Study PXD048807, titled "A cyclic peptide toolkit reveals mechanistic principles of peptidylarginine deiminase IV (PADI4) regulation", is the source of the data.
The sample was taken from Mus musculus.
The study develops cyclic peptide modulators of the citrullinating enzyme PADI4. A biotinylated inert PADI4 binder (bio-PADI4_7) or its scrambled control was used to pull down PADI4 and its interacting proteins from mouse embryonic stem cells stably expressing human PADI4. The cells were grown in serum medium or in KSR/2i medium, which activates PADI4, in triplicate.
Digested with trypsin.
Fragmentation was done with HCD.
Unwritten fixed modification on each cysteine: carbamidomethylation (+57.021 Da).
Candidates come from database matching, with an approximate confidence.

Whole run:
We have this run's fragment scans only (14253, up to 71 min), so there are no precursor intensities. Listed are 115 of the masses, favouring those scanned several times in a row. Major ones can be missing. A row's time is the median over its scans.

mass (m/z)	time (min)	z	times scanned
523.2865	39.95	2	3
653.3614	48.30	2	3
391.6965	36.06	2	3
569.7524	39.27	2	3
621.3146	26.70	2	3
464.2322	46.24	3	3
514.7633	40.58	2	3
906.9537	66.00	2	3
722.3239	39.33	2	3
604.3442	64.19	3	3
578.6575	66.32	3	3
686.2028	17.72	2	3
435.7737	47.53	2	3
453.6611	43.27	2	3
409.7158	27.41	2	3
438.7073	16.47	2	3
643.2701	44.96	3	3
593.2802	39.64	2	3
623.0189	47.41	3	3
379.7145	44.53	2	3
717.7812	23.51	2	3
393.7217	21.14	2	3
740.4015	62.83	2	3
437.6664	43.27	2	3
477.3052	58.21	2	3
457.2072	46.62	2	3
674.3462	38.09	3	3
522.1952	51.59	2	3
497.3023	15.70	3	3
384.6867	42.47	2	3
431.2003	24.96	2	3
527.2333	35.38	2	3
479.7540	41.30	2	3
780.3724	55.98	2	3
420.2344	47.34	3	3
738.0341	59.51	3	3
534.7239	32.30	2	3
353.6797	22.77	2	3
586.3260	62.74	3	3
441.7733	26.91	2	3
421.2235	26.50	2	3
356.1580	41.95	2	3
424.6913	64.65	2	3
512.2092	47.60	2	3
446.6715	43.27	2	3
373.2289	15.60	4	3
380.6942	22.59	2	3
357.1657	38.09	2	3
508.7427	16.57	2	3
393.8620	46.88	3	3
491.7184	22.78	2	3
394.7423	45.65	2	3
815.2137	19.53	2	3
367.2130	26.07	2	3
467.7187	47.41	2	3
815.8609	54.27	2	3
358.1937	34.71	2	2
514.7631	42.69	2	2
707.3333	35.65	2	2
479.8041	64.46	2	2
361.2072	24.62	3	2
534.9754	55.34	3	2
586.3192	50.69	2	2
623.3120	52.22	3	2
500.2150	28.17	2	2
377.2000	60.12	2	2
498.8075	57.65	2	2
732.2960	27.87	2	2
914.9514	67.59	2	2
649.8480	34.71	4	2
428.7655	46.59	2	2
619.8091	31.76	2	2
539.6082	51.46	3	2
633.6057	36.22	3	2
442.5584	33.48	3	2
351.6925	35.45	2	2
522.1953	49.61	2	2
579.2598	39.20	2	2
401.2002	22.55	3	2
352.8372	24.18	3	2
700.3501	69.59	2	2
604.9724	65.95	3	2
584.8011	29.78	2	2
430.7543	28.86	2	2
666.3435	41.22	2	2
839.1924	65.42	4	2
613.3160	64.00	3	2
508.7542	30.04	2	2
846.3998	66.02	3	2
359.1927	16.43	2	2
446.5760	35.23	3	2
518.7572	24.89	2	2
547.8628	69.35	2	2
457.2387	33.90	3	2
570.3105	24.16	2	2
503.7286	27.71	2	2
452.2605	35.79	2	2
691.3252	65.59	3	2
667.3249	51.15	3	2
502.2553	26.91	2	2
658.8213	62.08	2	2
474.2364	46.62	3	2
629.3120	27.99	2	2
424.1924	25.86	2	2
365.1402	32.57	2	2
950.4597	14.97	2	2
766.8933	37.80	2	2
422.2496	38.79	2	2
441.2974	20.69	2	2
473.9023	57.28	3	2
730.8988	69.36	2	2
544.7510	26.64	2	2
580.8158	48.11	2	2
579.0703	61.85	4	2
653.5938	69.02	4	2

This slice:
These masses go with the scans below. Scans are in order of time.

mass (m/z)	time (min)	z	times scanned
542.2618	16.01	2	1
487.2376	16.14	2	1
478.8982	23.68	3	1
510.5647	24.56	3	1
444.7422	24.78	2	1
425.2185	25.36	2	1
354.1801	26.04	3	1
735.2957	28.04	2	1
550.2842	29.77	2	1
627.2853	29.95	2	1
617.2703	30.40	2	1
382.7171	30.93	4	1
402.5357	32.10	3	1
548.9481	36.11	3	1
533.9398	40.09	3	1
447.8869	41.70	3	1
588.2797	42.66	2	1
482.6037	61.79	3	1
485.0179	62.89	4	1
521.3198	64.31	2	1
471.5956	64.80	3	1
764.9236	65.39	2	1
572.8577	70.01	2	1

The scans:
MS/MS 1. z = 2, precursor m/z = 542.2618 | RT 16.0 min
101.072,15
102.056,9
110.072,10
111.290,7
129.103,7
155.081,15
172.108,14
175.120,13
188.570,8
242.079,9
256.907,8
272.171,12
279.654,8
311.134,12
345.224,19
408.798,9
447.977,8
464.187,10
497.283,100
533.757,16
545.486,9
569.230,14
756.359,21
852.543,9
What it could be: {"QAQGSDPQPR": "90%"}
Matched peaks: 175.12 [y1 +R] | 272.17 [y2 +P] | 497.28 [y4 +PQ] | 756.36 [y7 +GSD] | 311.13 [b3-NH3] | 569.23 [b6-H2O] | 101.07 [a1] | 172.11 [a2] | 533.76 [prec-NH3^2]

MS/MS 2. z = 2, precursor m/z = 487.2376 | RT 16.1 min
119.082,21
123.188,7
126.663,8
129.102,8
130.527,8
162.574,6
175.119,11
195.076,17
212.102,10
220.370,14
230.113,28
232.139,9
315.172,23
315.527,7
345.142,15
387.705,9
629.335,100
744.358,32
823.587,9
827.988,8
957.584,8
What it could be: {"TQDPQTAGR": "99%"}
Matched peaks: 175.12 [y1 +R] | 232.14 [y2 +G] | 629.34 [y6] | 315.17 [y6^2] | 744.36 [y7 +D] | 230.11 [b2 +TQ] | 345.14 [b3 +D] | 212.10 [b2-H2O]

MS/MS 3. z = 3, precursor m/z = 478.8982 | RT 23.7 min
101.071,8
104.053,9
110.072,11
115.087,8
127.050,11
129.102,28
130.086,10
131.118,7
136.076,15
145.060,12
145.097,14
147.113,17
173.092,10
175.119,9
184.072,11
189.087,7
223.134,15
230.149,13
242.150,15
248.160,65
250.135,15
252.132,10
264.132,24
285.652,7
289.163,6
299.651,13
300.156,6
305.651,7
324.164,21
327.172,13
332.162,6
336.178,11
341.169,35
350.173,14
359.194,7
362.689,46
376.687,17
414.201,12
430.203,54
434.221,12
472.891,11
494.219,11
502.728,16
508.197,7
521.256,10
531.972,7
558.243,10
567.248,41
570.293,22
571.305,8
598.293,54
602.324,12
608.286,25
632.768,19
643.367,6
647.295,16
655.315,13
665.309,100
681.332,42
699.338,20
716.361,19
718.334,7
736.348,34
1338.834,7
What it could be: {"DRGTPATAGSSGETK": "99%"}
Matched peaks: 147.11 [y1 +K] | 248.16 [y2 +T] | 434.22 [y4 +GE] | 521.26 [y5 +S] | 608.29 [y6 +S] | 665.31 [y7 +G] | 736.35 [y8 +A] | 430.20 [b4] | 264.13 [b5^2 +P] | 598.29 [b6 +A] | 299.65 [b6^2] | 699.34 [b7 +T] | 350.17 [b7^2] | 414.20 [b9^2 +AG] | 129.10 [y1-H2O] | 130.09 [y1-NH3] | 230.15 [y2-H2O] | 359.19 [y3-H2O] | 647.30 [y7-H2O] | 718.33 [y8-H2O] | 681.33 [b7-H2O] | 341.17 [b7-H2O^2] | 376.69 [b8-H2O^2] | 472.89 [prec-H2O^3] | 127.05 [int GS-H2O] | 145.06 [int GS] | 145.10 [int AT-CO] | 173.09 [int AT]

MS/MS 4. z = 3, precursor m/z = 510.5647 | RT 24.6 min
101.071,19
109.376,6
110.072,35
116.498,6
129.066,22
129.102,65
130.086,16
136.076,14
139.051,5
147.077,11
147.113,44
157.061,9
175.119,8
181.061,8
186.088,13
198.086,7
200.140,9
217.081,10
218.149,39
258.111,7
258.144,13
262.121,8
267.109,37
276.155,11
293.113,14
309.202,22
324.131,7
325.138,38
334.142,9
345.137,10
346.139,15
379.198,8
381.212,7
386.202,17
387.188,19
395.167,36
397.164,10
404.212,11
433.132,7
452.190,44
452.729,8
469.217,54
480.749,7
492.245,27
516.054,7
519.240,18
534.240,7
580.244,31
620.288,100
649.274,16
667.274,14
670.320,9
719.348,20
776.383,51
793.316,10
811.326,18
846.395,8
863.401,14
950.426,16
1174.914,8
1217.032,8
What it could be: {"HEGAGQSSGVTDQEK": "99%"}
Matched peaks: 147.11 [y1 +K] | 276.16 [y2 +E] | 404.21 [y3 +Q] | 519.24 [y4 +D] | 620.29 [y5 +T] | 719.35 [y6 +V] | 776.38 [y7 +G] | 863.40 [y8 +S] | 950.43 [y9 +S] | 267.11 [b2 +HE] | 324.13 [b3 +G] | 395.17 [b4 +A] | 198.09 [b4^2] | 452.19 [b5 +G] | 580.24 [b6 +Q] | 667.27 [b7 +S] | 334.14 [b7^2] | 811.33 [b9 +SG] | 129.10 [y1-H2O] | 130.09 [y1-NH3] | 258.14 [y2-H2O] | 386.20 [y3-H2O] | 387.19 [y3-NH3] | 846.40 [y8-NH3] | 649.27 [b7-H2O] | 325.14 [b7-H2O^2] | 793.32 [b9-H2O] | 397.16 [b9-H2O^2] | 129.07 [int GA] | 186.09 [int GQ] | 217.08 [int TD] | 345.14 [int TDQ] | 101.07 [imm(Q)] | 110.07 [imm(H)]

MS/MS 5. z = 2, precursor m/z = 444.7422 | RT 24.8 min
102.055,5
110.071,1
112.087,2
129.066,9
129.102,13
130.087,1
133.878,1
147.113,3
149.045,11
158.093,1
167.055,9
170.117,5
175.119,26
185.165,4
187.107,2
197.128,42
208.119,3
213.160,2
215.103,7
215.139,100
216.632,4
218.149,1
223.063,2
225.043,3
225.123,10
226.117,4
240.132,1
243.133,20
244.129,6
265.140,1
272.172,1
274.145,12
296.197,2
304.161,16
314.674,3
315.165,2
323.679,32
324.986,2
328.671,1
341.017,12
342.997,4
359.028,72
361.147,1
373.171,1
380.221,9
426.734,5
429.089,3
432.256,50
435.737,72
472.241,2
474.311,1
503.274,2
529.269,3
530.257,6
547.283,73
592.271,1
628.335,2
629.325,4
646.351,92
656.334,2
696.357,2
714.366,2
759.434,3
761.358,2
What it could be: {"EIVDKER": "99%"}
Matched peaks: 175.12 [y1 +R] | 304.16 [y2 +E] | 432.26 [y3 +K] | 547.28 [y4 +D] | 274.15 [y4^2] | 646.35 [y5 +V] | 323.68 [y5^2] | 759.43 [y6 +I] | 380.22 [y6^2] | 243.13 [b2 +EI] | 714.37 [b6] | 158.09 [y1-NH3] | 529.27 [y4-H2O] | 530.26 [y4-NH3] | 265.14 [y4-H2O^2] | 628.34 [y5-H2O] | 629.33 [y5-NH3] | 314.67 [y5-H2O^2] | 315.17 [y5-NH3^2] | 225.12 [b2-H2O] | 696.36 [b6-H2O] | 102.06 [a1] | 215.14 [a2] | 435.74 [prec-H2O^2] | 185.17 [int IV-CO] | 187.11 [int VD-CO] | 213.16 [int IV] | 215.10 [int VD] | 244.13 [int DK] | 373.17 [int DKE] | 472.24 [int VDKE] | 112.09 [imm(R-NH3)]

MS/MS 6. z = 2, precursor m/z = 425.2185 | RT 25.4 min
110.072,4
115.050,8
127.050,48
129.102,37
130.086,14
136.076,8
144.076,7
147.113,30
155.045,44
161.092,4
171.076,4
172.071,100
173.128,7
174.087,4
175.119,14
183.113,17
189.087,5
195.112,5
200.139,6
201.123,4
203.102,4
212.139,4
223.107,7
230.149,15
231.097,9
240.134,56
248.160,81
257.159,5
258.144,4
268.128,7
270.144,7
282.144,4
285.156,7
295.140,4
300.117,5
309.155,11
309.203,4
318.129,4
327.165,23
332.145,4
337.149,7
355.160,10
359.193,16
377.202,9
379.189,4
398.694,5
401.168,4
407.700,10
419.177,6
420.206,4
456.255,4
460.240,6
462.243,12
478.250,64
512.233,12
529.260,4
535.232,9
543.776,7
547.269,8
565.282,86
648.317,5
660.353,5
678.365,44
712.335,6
What it could be: {"GNLSTETK": "99%"}
Matched peaks: 147.11 [y1 +K] | 248.16 [y2 +T] | 377.20 [y3 +E] | 478.25 [y4 +T] | 565.28 [y5 +S] | 678.37 [y6 +L] | 172.07 [b2 +GN] | 285.16 [b3 +L] | 129.10 [y1-H2O] | 130.09 [y1-NH3] | 230.15 [y2-H2O] | 359.19 [y3-H2O] | 460.24 [y4-H2O] | 547.27 [y5-H2O] | 660.35 [y6-H2O] | 155.05 [b2-NH3] | 268.13 [b3-NH3] | 355.16 [b4-NH3] | 144.08 [a2] | 257.16 [a3] | 161.09 [int ST-CO] | 171.08 [int ST-H2O] | 173.13 [int LS-CO] | 183.11 [int LS-H2O] | 189.09 [int ST] | 201.12 [int LS] | 203.10 [int TE-CO] | 231.10 [int TE] | 300.12 [int STE-H2O] | 318.13 [int STE] | 332.15 [int TET] | 419.18 [int STET]

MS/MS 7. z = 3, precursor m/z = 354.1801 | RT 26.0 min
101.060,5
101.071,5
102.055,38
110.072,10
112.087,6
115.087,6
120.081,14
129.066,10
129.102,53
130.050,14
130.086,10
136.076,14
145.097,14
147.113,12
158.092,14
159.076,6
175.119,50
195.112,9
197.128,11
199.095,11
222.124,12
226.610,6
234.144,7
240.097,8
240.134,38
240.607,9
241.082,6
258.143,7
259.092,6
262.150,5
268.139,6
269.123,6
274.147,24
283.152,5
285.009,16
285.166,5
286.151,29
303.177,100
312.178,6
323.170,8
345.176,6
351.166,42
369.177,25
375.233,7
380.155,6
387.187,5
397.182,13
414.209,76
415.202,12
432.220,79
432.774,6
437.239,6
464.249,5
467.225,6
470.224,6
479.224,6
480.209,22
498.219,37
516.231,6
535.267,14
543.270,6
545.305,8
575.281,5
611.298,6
What it could be: {"EKEELEQR": "99%"}
Matched peaks: 175.12 [y1 +R] | 303.18 [y2 +Q] | 432.22 [y3 +E] | 545.31 [y4 +L] | 258.14 [b2 +EK] | 387.19 [b3 +E] | 516.23 [b4 +E] | 158.09 [y1-NH3] | 285.17 [y2-H2O] | 286.15 [y2-NH3] | 414.21 [y3-H2O] | 240.13 [b2-H2O] | 369.18 [b3-H2O] | 498.22 [b4-H2O] | 611.30 [b5-H2O] | 102.06 [a1] | 241.08 [int EE-H2O] | 259.09 [int EE] | 101.07 [imm(Q)] | 112.09 [imm(R-NH3)]

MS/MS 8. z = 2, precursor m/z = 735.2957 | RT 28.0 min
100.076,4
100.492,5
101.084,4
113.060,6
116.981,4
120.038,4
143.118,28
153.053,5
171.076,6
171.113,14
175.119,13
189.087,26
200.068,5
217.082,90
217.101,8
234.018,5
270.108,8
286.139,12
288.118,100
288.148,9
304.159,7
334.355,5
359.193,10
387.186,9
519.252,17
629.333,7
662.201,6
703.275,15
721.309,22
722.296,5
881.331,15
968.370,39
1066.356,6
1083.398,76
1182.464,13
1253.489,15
What it could be: {"SEAVDSCSDSQER": "99%"}
Matched peaks: 175.12 [y1 +R] | 304.16 [y2 +E] | 519.25 [y4 +SQ] | 721.31 [y6 +SD] | 881.33 [y7 +C] | 968.37 [y8 +S] | 1083.40 [y9 +D] | 1182.46 [y10 +V] | 1253.49 [y11 +A] | 217.08 [b2 +SE] | 288.12 [b3 +A] | 387.19 [b4 +V] | 1066.36 [y9-NH3] | 270.11 [b3-H2O] | 189.09 [a2] | 359.19 [a4] | 143.12 [int AV-CO] | 171.11 [int AV] | 286.14 [int AVD]

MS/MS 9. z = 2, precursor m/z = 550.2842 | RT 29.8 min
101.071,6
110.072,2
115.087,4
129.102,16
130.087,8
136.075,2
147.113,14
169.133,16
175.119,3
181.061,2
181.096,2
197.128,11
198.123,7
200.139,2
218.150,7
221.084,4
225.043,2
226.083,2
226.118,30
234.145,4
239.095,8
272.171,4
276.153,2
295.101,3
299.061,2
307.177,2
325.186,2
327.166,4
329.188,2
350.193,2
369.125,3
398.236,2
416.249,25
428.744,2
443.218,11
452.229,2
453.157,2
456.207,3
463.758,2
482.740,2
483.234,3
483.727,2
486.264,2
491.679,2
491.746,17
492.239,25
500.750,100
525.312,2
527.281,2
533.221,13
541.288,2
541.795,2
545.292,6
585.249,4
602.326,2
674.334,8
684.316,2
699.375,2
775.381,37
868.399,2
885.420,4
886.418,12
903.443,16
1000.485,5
What it could be: {"VPQTEEPTAK": "99%"}
Matched peaks: 147.11 [y1 +K] | 218.15 [y2 +A] | 416.25 [y4 +PT] | 545.29 [y5 +E] | 674.33 [y6 +E] | 775.38 [y7 +T] | 903.44 [y8 +Q] | 452.23 [y8^2] | 1000.49 [y9 +P] | 500.75 [y9^2] | 197.13 [b2 +VP] | 325.19 [b3 +Q] | 684.32 [b6 +TEE] | 129.10 [y1-H2O] | 130.09 [y1-NH3] | 200.14 [y2-H2O] | 398.24 [y4-H2O] | 527.28 [y5-H2O] | 886.42 [y8-NH3] | 443.22 [y8-H2O^2] | 491.75 [y9-H2O^2] | 492.24 [y9-NH3^2] | 307.18 [b3-H2O] | 169.13 [a2] | 198.12 [int PQ-CO] | 226.12 [int PQ] | 327.17 [int PQT] | 456.21 [int PQTE] | 585.25 [int PQTEE] | 101.07 [imm(Q)]

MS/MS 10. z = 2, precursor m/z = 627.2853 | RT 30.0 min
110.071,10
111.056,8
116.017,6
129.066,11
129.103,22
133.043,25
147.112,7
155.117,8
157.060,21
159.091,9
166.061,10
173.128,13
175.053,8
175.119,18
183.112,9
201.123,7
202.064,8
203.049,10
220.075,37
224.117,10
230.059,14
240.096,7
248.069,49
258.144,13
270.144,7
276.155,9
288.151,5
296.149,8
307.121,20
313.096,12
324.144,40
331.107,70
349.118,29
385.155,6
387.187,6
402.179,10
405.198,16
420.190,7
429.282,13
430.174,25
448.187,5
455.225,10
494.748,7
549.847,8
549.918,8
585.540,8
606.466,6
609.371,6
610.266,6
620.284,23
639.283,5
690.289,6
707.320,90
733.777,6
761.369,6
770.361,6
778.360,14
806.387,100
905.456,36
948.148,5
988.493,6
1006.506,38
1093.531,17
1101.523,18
What it could be: {"CSTVVSSQEEK": "99%"}
Matched peaks: 147.11 [y1 +K] | 276.16 [y2 +E] | 405.20 [y3 +E] | 620.28 [y5 +SQ] | 707.32 [y6 +S] | 806.39 [y7 +V] | 905.46 [y8 +V] | 1006.51 [y9 +T] | 1093.53 [y10 +S] | 248.07 [b2 +CS] | 349.12 [b3 +T] | 448.19 [b4 +V] | 129.10 [y1-H2O] | 258.14 [y2-H2O] | 387.19 [y3-H2O] | 690.29 [y6-NH3] | 988.49 [y9-H2O] | 494.75 [y9-H2O^2] | 230.06 [b2-H2O] | 331.11 [b3-H2O] | 430.17 [b4-H2O] | 133.04 [a1] | 220.08 [a2] | 420.19 [a4] | 173.13 [int TV-CO] | 183.11 [int TV-H2O] | 201.12 [int TV]

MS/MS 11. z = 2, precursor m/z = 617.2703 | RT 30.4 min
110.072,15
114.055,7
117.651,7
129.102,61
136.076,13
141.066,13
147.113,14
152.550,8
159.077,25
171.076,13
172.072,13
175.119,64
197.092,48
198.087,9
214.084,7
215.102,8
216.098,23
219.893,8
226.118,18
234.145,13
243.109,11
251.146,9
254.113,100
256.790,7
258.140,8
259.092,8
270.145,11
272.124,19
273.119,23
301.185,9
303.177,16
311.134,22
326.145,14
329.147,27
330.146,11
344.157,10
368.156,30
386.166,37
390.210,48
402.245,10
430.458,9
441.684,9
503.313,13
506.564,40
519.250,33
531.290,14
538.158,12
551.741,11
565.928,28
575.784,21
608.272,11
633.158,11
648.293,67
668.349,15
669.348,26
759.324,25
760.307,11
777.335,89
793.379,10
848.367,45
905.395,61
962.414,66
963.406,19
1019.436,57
What it could be: {"(+42.01)-ATGGGAEEESQR": "99%"}
Matched peaks: 175.12 [y1 +R] | 303.18 [y2 +Q] | 390.21 [y3 +S] | 519.25 [y4 +E] | 648.29 [y5 +E] | 777.34 [y6 +E] | 848.37 [y7 +A] | 905.40 [y8 +G] | 962.41 [y9 +G] | 1019.44 [y10 +G] | 114.06 [b1 +(+42.01)-A] | 215.10 [b2 +T] | 272.12 [b3 +G] | 329.15 [b4 +G] | 386.17 [b5 +G] | 759.32 [y6-H2O] | 760.31 [y6-NH3] | 551.74 [y11-H2O^2] | 197.09 [b2-H2O] | 254.11 [b3-H2O] | 311.13 [b4-H2O] | 368.16 [b5-H2O] | 141.07 [int TG-H2O] | 159.08 [int TG] | 172.07 [int GGG] | 198.09 [int SQ-H2O] | 216.10 [int SQ] | 243.11 [int GGGA] | 259.09 [int EE] | 273.12 [int TGGG]

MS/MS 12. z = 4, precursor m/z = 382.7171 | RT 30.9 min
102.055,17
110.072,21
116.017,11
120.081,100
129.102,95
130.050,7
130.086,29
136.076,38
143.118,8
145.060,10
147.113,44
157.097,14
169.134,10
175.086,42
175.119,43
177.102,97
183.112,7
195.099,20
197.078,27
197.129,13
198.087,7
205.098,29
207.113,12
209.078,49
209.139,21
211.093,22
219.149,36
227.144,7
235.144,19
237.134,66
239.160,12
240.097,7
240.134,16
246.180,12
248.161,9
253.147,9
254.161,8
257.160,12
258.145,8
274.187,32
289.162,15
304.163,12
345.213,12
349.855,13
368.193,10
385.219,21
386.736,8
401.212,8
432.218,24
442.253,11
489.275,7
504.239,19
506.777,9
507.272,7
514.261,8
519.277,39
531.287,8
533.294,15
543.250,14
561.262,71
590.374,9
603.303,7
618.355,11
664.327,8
What it could be: {"KQQLEELKQQQK": "90%"}
Matched peaks: 147.11 [y1 +K] | 531.29 [y4 +QQQ] | 386.74 [y6^2 +LK] | 257.16 [b2 +KQ] | 385.22 [b3 +Q] | 129.10 [y1-H2O] | 130.09 [y1-NH3] | 258.15 [y2-NH3] | 514.26 [y4-NH3] | 442.25 [y7-H2O^2] | 506.78 [y8-H2O^2] | 240.13 [b2-NH3] | 368.19 [b3-NH3] | 102.06 [imm(E)]

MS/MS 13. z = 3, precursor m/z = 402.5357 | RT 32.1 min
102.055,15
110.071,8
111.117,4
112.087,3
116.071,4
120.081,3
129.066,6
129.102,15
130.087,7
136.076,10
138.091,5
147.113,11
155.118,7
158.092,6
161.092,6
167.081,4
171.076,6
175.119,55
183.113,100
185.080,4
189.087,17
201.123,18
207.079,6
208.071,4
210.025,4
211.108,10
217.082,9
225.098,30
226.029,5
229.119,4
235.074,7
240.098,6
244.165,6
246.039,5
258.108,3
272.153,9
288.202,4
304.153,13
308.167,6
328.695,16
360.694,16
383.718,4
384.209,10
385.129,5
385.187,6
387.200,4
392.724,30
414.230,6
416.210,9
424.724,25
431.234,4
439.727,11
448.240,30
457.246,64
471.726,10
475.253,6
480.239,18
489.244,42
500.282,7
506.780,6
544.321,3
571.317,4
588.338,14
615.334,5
What it could be: {"EVEQLRM(+15.99)ER": "99%"}
Matched peaks: 175.12 [y1 +R] | 304.15 [y4^2 +RM(+15.99)E] | 360.69 [y5^2 +L] | 424.72 [y6^2 +Q] | 489.24 [y7^2 +E] | 229.12 [b2 +EV] | 158.09 [y1-NH3] | 387.20 [y3-CH4SO] | 272.15 [y4-CH4SO^2] | 328.70 [y5-CH4SO^2] | 392.72 [y6-CH4SO^2] | 416.21 [y6-NH3^2] | 457.25 [y7-CH4SO^2] | 480.24 [y7-H2O^2] | 211.11 [b2-H2O] | 102.06 [a1] | 201.12 [a2] | 112.09 [imm(R-NH3)]

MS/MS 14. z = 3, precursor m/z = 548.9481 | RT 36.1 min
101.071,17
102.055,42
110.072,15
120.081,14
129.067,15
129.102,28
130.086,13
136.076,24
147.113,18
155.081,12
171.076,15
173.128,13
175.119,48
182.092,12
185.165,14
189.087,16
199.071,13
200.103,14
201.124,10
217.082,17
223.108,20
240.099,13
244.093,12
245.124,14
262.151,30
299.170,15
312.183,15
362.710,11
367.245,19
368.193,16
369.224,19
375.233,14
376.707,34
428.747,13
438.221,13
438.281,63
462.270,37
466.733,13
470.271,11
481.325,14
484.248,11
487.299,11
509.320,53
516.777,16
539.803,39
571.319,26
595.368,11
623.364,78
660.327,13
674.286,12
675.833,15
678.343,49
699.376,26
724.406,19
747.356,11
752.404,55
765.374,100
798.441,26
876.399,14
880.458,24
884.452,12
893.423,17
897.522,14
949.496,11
What it could be: {"RPLAANEQSESSLSR": "99%"}
Matched peaks: 175.12 [y1 +R] | 262.15 [y2 +S] | 375.23 [y3 +L] | 462.27 [y4 +S] | 678.34 [y6 +ES] | 765.37 [y7 +S] | 893.42 [y8 +Q] | 367.25 [b3 +RPL] | 438.28 [b4 +A] | 509.32 [b5 +A] | 623.36 [b6 +N] | 312.18 [b6^2] | 752.40 [b7 +E] | 376.71 [b7^2] | 880.46 [b8 +Q] | 484.25 [b9^2 +S] | 245.12 [y2-NH3] | 660.33 [y6-H2O] | 747.36 [y7-H2O] | 876.40 [y8-NH3] | 438.22 [y8-H2O^2] | 368.19 [b7-NH3^2] | 949.50 [b9-H2O] | 481.33 [a5] | 595.37 [a6] | 724.41 [a7] | 173.13 [int SL-CO] | 189.09 [int SE-CO] | 199.07 [int SE-H2O] | 201.12 [int SL] | 217.08 [int SE] | 244.09 [int NE] | 101.07 [imm(Q)] | 102.06 [imm(E)]

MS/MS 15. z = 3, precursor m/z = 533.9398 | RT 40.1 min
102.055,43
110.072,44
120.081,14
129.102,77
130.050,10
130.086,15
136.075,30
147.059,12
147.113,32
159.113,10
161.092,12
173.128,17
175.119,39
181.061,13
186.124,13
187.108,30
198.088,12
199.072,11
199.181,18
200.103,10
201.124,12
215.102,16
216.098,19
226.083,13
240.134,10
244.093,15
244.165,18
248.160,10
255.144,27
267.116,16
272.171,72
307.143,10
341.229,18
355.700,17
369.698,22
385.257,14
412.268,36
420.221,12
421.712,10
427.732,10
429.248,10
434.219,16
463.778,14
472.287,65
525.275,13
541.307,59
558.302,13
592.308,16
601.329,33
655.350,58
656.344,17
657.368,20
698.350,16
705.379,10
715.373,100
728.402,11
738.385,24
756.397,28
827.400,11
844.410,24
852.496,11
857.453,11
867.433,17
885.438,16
What it could be: {"RLAAENTENESLPR": "99%"}
Matched peaks: 175.12 [y1 +R] | 272.17 [y2 +P] | 385.26 [y3 +L] | 472.29 [y4 +S] | 601.33 [y5 +E] | 715.37 [y6 +N] | 844.41 [y7 +E] | 341.23 [b3 +RLA] | 412.27 [b4 +A] | 541.31 [b5 +E] | 655.35 [b6 +N] | 756.40 [b7 +T] | 885.44 [b8 +E] | 255.14 [y2-NH3] | 698.35 [y6-NH3] | 738.39 [b7-H2O] | 369.70 [b7-H2O^2] | 867.43 [b8-H2O] | 434.22 [b8-H2O^2] | 728.40 [a7] | 173.13 [int SL-CO] | 198.09 [int NT-H2O] | 201.12 [int SL] | 216.10 [int NT] | 226.08 [int EN-H2O] | 244.09 [int EN] | 102.06 [imm(E)]

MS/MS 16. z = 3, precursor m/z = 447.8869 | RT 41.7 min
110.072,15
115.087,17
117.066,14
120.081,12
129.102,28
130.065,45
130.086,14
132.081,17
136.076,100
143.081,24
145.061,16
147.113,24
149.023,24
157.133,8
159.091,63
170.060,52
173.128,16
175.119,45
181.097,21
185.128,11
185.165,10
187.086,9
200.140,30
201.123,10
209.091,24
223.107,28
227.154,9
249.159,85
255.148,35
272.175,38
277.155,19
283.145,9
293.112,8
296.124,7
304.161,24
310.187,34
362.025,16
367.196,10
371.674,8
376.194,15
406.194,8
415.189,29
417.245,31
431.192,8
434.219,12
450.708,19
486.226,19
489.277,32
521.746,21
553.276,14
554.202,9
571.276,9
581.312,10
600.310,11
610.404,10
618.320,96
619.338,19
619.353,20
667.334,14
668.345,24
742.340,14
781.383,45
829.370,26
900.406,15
What it could be: {"WLAAASGNHCVR": "99%"}
Matched peaks: 175.12 [y1 +R] | 434.22 [y3 +CV] | 571.28 [y4 +H] | 742.34 [y6 +GN] | 371.67 [y6^2] | 829.37 [y7 +S] | 415.19 [y7^2] | 900.41 [y8 +A] | 450.71 [y8^2] | 486.23 [y9^2 +A] | 521.75 [y10^2 +A] | 600.31 [b6] | 272.18 [a2] | 110.07 [imm(H)] | 159.09 [imm(W)]

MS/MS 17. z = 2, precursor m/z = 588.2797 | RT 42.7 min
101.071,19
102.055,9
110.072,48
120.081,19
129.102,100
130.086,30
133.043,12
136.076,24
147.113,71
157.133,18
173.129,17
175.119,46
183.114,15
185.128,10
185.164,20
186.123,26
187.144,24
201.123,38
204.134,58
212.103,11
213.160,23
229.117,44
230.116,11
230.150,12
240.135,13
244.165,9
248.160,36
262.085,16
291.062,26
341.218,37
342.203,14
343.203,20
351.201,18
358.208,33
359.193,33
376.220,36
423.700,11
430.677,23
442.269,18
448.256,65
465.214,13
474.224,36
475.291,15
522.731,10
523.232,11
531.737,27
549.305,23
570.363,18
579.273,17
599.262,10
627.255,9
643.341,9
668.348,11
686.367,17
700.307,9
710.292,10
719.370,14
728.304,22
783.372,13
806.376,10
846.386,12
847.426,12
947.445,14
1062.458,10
What it could be: {"LDTCHTPFGK": "99%"}
Matched peaks: 147.11 [y1 +K] | 204.13 [y2 +G] | 351.20 [y3 +F] | 448.26 [y4 +P] | 549.31 [y5 +T] | 686.37 [y6 +H] | 846.39 [y7 +C] | 423.70 [y7^2] | 947.45 [y8 +T] | 474.22 [y8^2] | 1062.46 [y9 +D] | 531.74 [y9^2] | 229.12 [b2 +LD] | 627.26 [b5 +TCH] | 728.30 [b6 +T] | 129.10 [y1-H2O] | 130.09 [y1-NH3] | 186.12 [y2-H2O] | 668.35 [y6-H2O] | 465.21 [y8-H2O^2] | 522.73 [y9-H2O^2] | 710.29 [b6-H2O] | 201.12 [a2] | 599.26 [a5] | 700.31 [a6] | 579.27 [prec-H2O^2] | 262.09 [int TC] | 110.07 [imm(H)] | 120.08 [imm(F)] | 133.04 [imm(C(cam))] | 523.23 [y9-H2O^2 13C]

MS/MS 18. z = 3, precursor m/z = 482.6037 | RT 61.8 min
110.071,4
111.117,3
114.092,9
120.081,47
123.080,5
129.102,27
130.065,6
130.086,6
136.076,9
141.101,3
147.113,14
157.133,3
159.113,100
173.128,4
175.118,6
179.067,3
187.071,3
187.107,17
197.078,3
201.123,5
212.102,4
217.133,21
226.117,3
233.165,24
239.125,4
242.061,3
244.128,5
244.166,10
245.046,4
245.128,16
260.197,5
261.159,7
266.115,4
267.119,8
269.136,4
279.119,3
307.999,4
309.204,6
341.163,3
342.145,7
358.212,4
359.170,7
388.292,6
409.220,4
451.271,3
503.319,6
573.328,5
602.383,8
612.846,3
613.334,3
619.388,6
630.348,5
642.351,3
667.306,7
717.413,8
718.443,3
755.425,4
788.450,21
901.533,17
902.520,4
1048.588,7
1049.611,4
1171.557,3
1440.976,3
What it could be: {"SVNPFLADVDKLK": "99%"}
Matched peaks: 147.11 [y1 +K] | 260.20 [y2 +L] | 388.29 [y3 +K] | 503.32 [y4 +D] | 602.38 [y5 +V] | 717.41 [y6 +D] | 788.45 [y7 +A] | 901.53 [y8 +L] | 451.27 [y8^2] | 573.33 [y10^2 +PF] | 630.35 [y11^2 +N] | 187.11 [b2 +SV] | 129.10 [y1-H2O] | 130.09 [y1-NH3] | 159.11 [a2] | 187.07 [int AD] | 212.10 [int NP] | 217.13 [int PF-CO] | 233.17 [int FL-CO] | 244.13 [int DK] | 245.13 [int PF] | 261.16 [int FL] | 358.21 [int PFL] | 359.17 [int NPF] | 120.08 [imm(F)]

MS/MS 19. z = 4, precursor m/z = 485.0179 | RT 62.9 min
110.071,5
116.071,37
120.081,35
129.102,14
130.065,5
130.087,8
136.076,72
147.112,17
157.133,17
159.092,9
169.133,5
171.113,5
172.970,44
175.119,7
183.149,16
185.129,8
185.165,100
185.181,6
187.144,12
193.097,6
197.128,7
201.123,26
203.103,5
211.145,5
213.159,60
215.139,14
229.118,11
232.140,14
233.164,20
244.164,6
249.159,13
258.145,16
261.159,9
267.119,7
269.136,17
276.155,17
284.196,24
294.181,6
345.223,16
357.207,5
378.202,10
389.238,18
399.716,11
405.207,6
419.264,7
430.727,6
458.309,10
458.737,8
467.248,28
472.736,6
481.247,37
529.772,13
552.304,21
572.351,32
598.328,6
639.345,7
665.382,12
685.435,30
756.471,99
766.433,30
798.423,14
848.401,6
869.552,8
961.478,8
What it could be: {"KHSQFIGYPITLYLEK": "99%"}
Matched peaks: 147.11 [y1 +K] | 276.16 [y2 +E] | 389.24 [y3 +L] | 552.30 [y4 +Y] | 665.38 [y5 +L] | 766.43 [y6 +T] | 481.25 [b4] | 798.42 [b7 +FIG] | 399.72 [b7^2] | 961.48 [b8 +Y] | 529.77 [b9^2 +P] | 129.10 [y1-H2O] | 130.09 [y1-NH3] | 258.15 [y2-H2O] | 472.74 [b8-NH3^2] | 378.20 [int TLY] | 110.07 [imm(H)] | 120.08 [imm(F)] | 136.08 [imm(Y)]

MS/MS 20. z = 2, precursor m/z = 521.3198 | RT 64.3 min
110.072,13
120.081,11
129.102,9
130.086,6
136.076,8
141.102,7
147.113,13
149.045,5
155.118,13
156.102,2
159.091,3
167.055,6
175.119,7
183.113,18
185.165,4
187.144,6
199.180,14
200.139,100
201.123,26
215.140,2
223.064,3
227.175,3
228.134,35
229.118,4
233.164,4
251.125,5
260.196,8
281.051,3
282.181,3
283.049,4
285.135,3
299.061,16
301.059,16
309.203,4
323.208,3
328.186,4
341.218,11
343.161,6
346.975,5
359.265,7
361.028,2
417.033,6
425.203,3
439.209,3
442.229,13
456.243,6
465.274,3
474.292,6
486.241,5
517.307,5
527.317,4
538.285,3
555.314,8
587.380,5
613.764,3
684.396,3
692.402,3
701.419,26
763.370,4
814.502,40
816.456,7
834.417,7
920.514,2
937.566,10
What it could be: {"NLLNLDVIK": "99%"}
Matched peaks: 147.11 [y1 +K] | 260.20 [y2 +I] | 359.27 [y3 +V] | 474.29 [y4 +D] | 587.38 [y5 +L] | 701.42 [y6 +N] | 814.50 [y7 +L] | 228.13 [b2 +NL] | 341.22 [b3 +L] | 129.10 [y1-H2O] | 130.09 [y1-NH3] | 684.40 [y6-NH3] | 323.21 [b3-H2O] | 200.14 [a2] | 199.18 [int LL-CO] | 201.12 [int LD-CO] | 227.18 [int LL] | 229.12 [int LD] | 328.19 [int LDV] | 343.16 [int NLD] | 442.23 [int NLDV] | 456.24 [int LNLD]

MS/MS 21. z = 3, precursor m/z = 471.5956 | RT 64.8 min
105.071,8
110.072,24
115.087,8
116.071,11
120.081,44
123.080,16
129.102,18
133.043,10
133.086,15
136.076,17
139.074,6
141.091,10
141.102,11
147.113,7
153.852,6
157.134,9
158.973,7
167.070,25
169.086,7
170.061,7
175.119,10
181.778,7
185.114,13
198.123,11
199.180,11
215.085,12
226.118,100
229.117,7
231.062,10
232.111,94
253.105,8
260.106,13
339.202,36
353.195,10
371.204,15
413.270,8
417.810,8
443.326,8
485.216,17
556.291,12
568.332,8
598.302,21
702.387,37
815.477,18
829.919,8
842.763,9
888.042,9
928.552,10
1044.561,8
What it could be: {"CVPQIIAFLHSK": "99%"}
Matched peaks: 147.11 [y1 +K] | 371.20 [y3 +HS] | 702.39 [y6 +AFL] | 815.48 [y7 +I] | 928.55 [y8 +I] | 260.11 [b2 +CV] | 485.22 [b4 +PQ] | 598.30 [b5 +I] | 129.10 [y1-H2O] | 353.20 [y3-H2O] | 568.33 [y10-H2O^2] | 133.04 [a1] | 232.11 [a2] | 198.12 [int PQ-CO] | 226.12 [int PQ] | 339.20 [int PQI] | 110.07 [imm(H)] | 120.08 [imm(F)]

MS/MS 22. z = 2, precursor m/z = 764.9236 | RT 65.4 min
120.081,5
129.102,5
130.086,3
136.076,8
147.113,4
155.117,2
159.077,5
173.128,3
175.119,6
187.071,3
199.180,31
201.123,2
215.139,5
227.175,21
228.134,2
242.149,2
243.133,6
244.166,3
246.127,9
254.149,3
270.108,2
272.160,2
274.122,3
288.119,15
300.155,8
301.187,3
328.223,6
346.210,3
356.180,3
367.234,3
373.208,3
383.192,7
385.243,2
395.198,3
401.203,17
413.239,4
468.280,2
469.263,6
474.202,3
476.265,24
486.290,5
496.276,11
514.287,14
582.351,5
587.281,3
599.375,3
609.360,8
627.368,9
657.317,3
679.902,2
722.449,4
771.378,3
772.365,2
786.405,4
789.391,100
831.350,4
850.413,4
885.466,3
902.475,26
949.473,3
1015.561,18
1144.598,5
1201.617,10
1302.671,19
What it could be: {"LLTGELLPTDGMIR": "99%"}
Matched peaks: 175.12 [y1 +R] | 476.27 [y4 +GMI] | 789.39 [y7 +PTD] | 395.20 [y7^2] | 902.48 [y8 +L] | 1015.56 [y9 +L] | 1144.60 [y10 +E] | 1201.62 [y11 +G] | 1302.67 [y12 +T] | 227.18 [b2 +LL] | 328.22 [b3 +T] | 385.24 [b4 +G] | 514.29 [b5 +E] | 627.37 [b6 +L] | 771.38 [y7-H2O] | 772.37 [y7-NH3] | 367.23 [b4-H2O] | 496.28 [b5-H2O] | 609.36 [b6-H2O] | 722.45 [b7-H2O] | 199.18 [a2] | 486.29 [a5] | 599.38 [a6] | 159.08 [int TG] | 187.07 [int GE] | 215.14 [int LT] | 243.13 [int EL] | 254.15 [int LTG-H2O] | 270.11 [int TGE-H2O] | 272.16 [int LTG] | 288.12 [int TGE] | 300.16 [int GEL] | 401.20 [int LTGE] | 413.24 [int GELL]

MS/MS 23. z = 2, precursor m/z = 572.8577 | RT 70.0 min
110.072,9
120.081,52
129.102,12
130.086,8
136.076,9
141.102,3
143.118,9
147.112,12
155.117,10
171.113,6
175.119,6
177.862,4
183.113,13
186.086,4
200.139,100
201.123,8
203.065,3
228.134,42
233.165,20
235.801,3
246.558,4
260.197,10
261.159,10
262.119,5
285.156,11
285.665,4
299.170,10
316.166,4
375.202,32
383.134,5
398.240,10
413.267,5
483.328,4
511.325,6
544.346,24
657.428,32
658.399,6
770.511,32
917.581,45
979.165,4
What it could be: {"NLFILGQVIK": "99%"}
Matched peaks: 147.11 [y1 +K] | 260.20 [y2 +I] | 544.35 [y5 +GQV] | 657.43 [y6 +L] | 770.51 [y7 +I] | 917.58 [y8 +F] | 228.13 [b2 +NL] | 375.20 [b3 +F] | 129.10 [y1-H2O] | 130.09 [y1-NH3] | 200.14 [a2] | 143.12 [int LG-CO] | 171.11 [int LG] | 186.09 [int GQ] | 233.17 [int LF-CO] | 261.16 [int LF] | 285.16 [int GQV] | 299.17 [int LGQ] | 398.24 [int LGQV] | 120.08 [imm(F)]

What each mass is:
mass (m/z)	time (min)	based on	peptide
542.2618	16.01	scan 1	QAQGSDPQPR
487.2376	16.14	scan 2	TQDPQTAGR
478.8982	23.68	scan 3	DRGTPATAGSSGETK
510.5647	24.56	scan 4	HEGAGQSSGVTDQEK
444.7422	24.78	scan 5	EIVDKER
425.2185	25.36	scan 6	GNLSTETK
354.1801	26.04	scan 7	EKEELEQR
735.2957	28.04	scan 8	SEAVDSCSDSQER
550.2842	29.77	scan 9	VPQTEEPTAK
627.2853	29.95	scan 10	CSTVVSSQEEK
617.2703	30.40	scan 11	(+42.01)-ATGGGAEEESQR
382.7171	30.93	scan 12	KQQLEELKQQQK
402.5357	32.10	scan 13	EVEQLRM(+15.99)ER
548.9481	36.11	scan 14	RPLAANEQSESSLSR
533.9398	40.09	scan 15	RLAAENTENESLPR
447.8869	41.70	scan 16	WLAAASGNHCVR
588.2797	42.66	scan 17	LDTCHTPFGK
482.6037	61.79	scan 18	SVNPFLADVDKLK
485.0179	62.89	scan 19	KHSQFIGYPITLYLEK
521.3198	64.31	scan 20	NLLNLDVIK
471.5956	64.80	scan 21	CVPQIIAFLHSK
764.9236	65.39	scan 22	LLTGELLPTDGMIR
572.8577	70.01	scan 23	NLFILGQVIK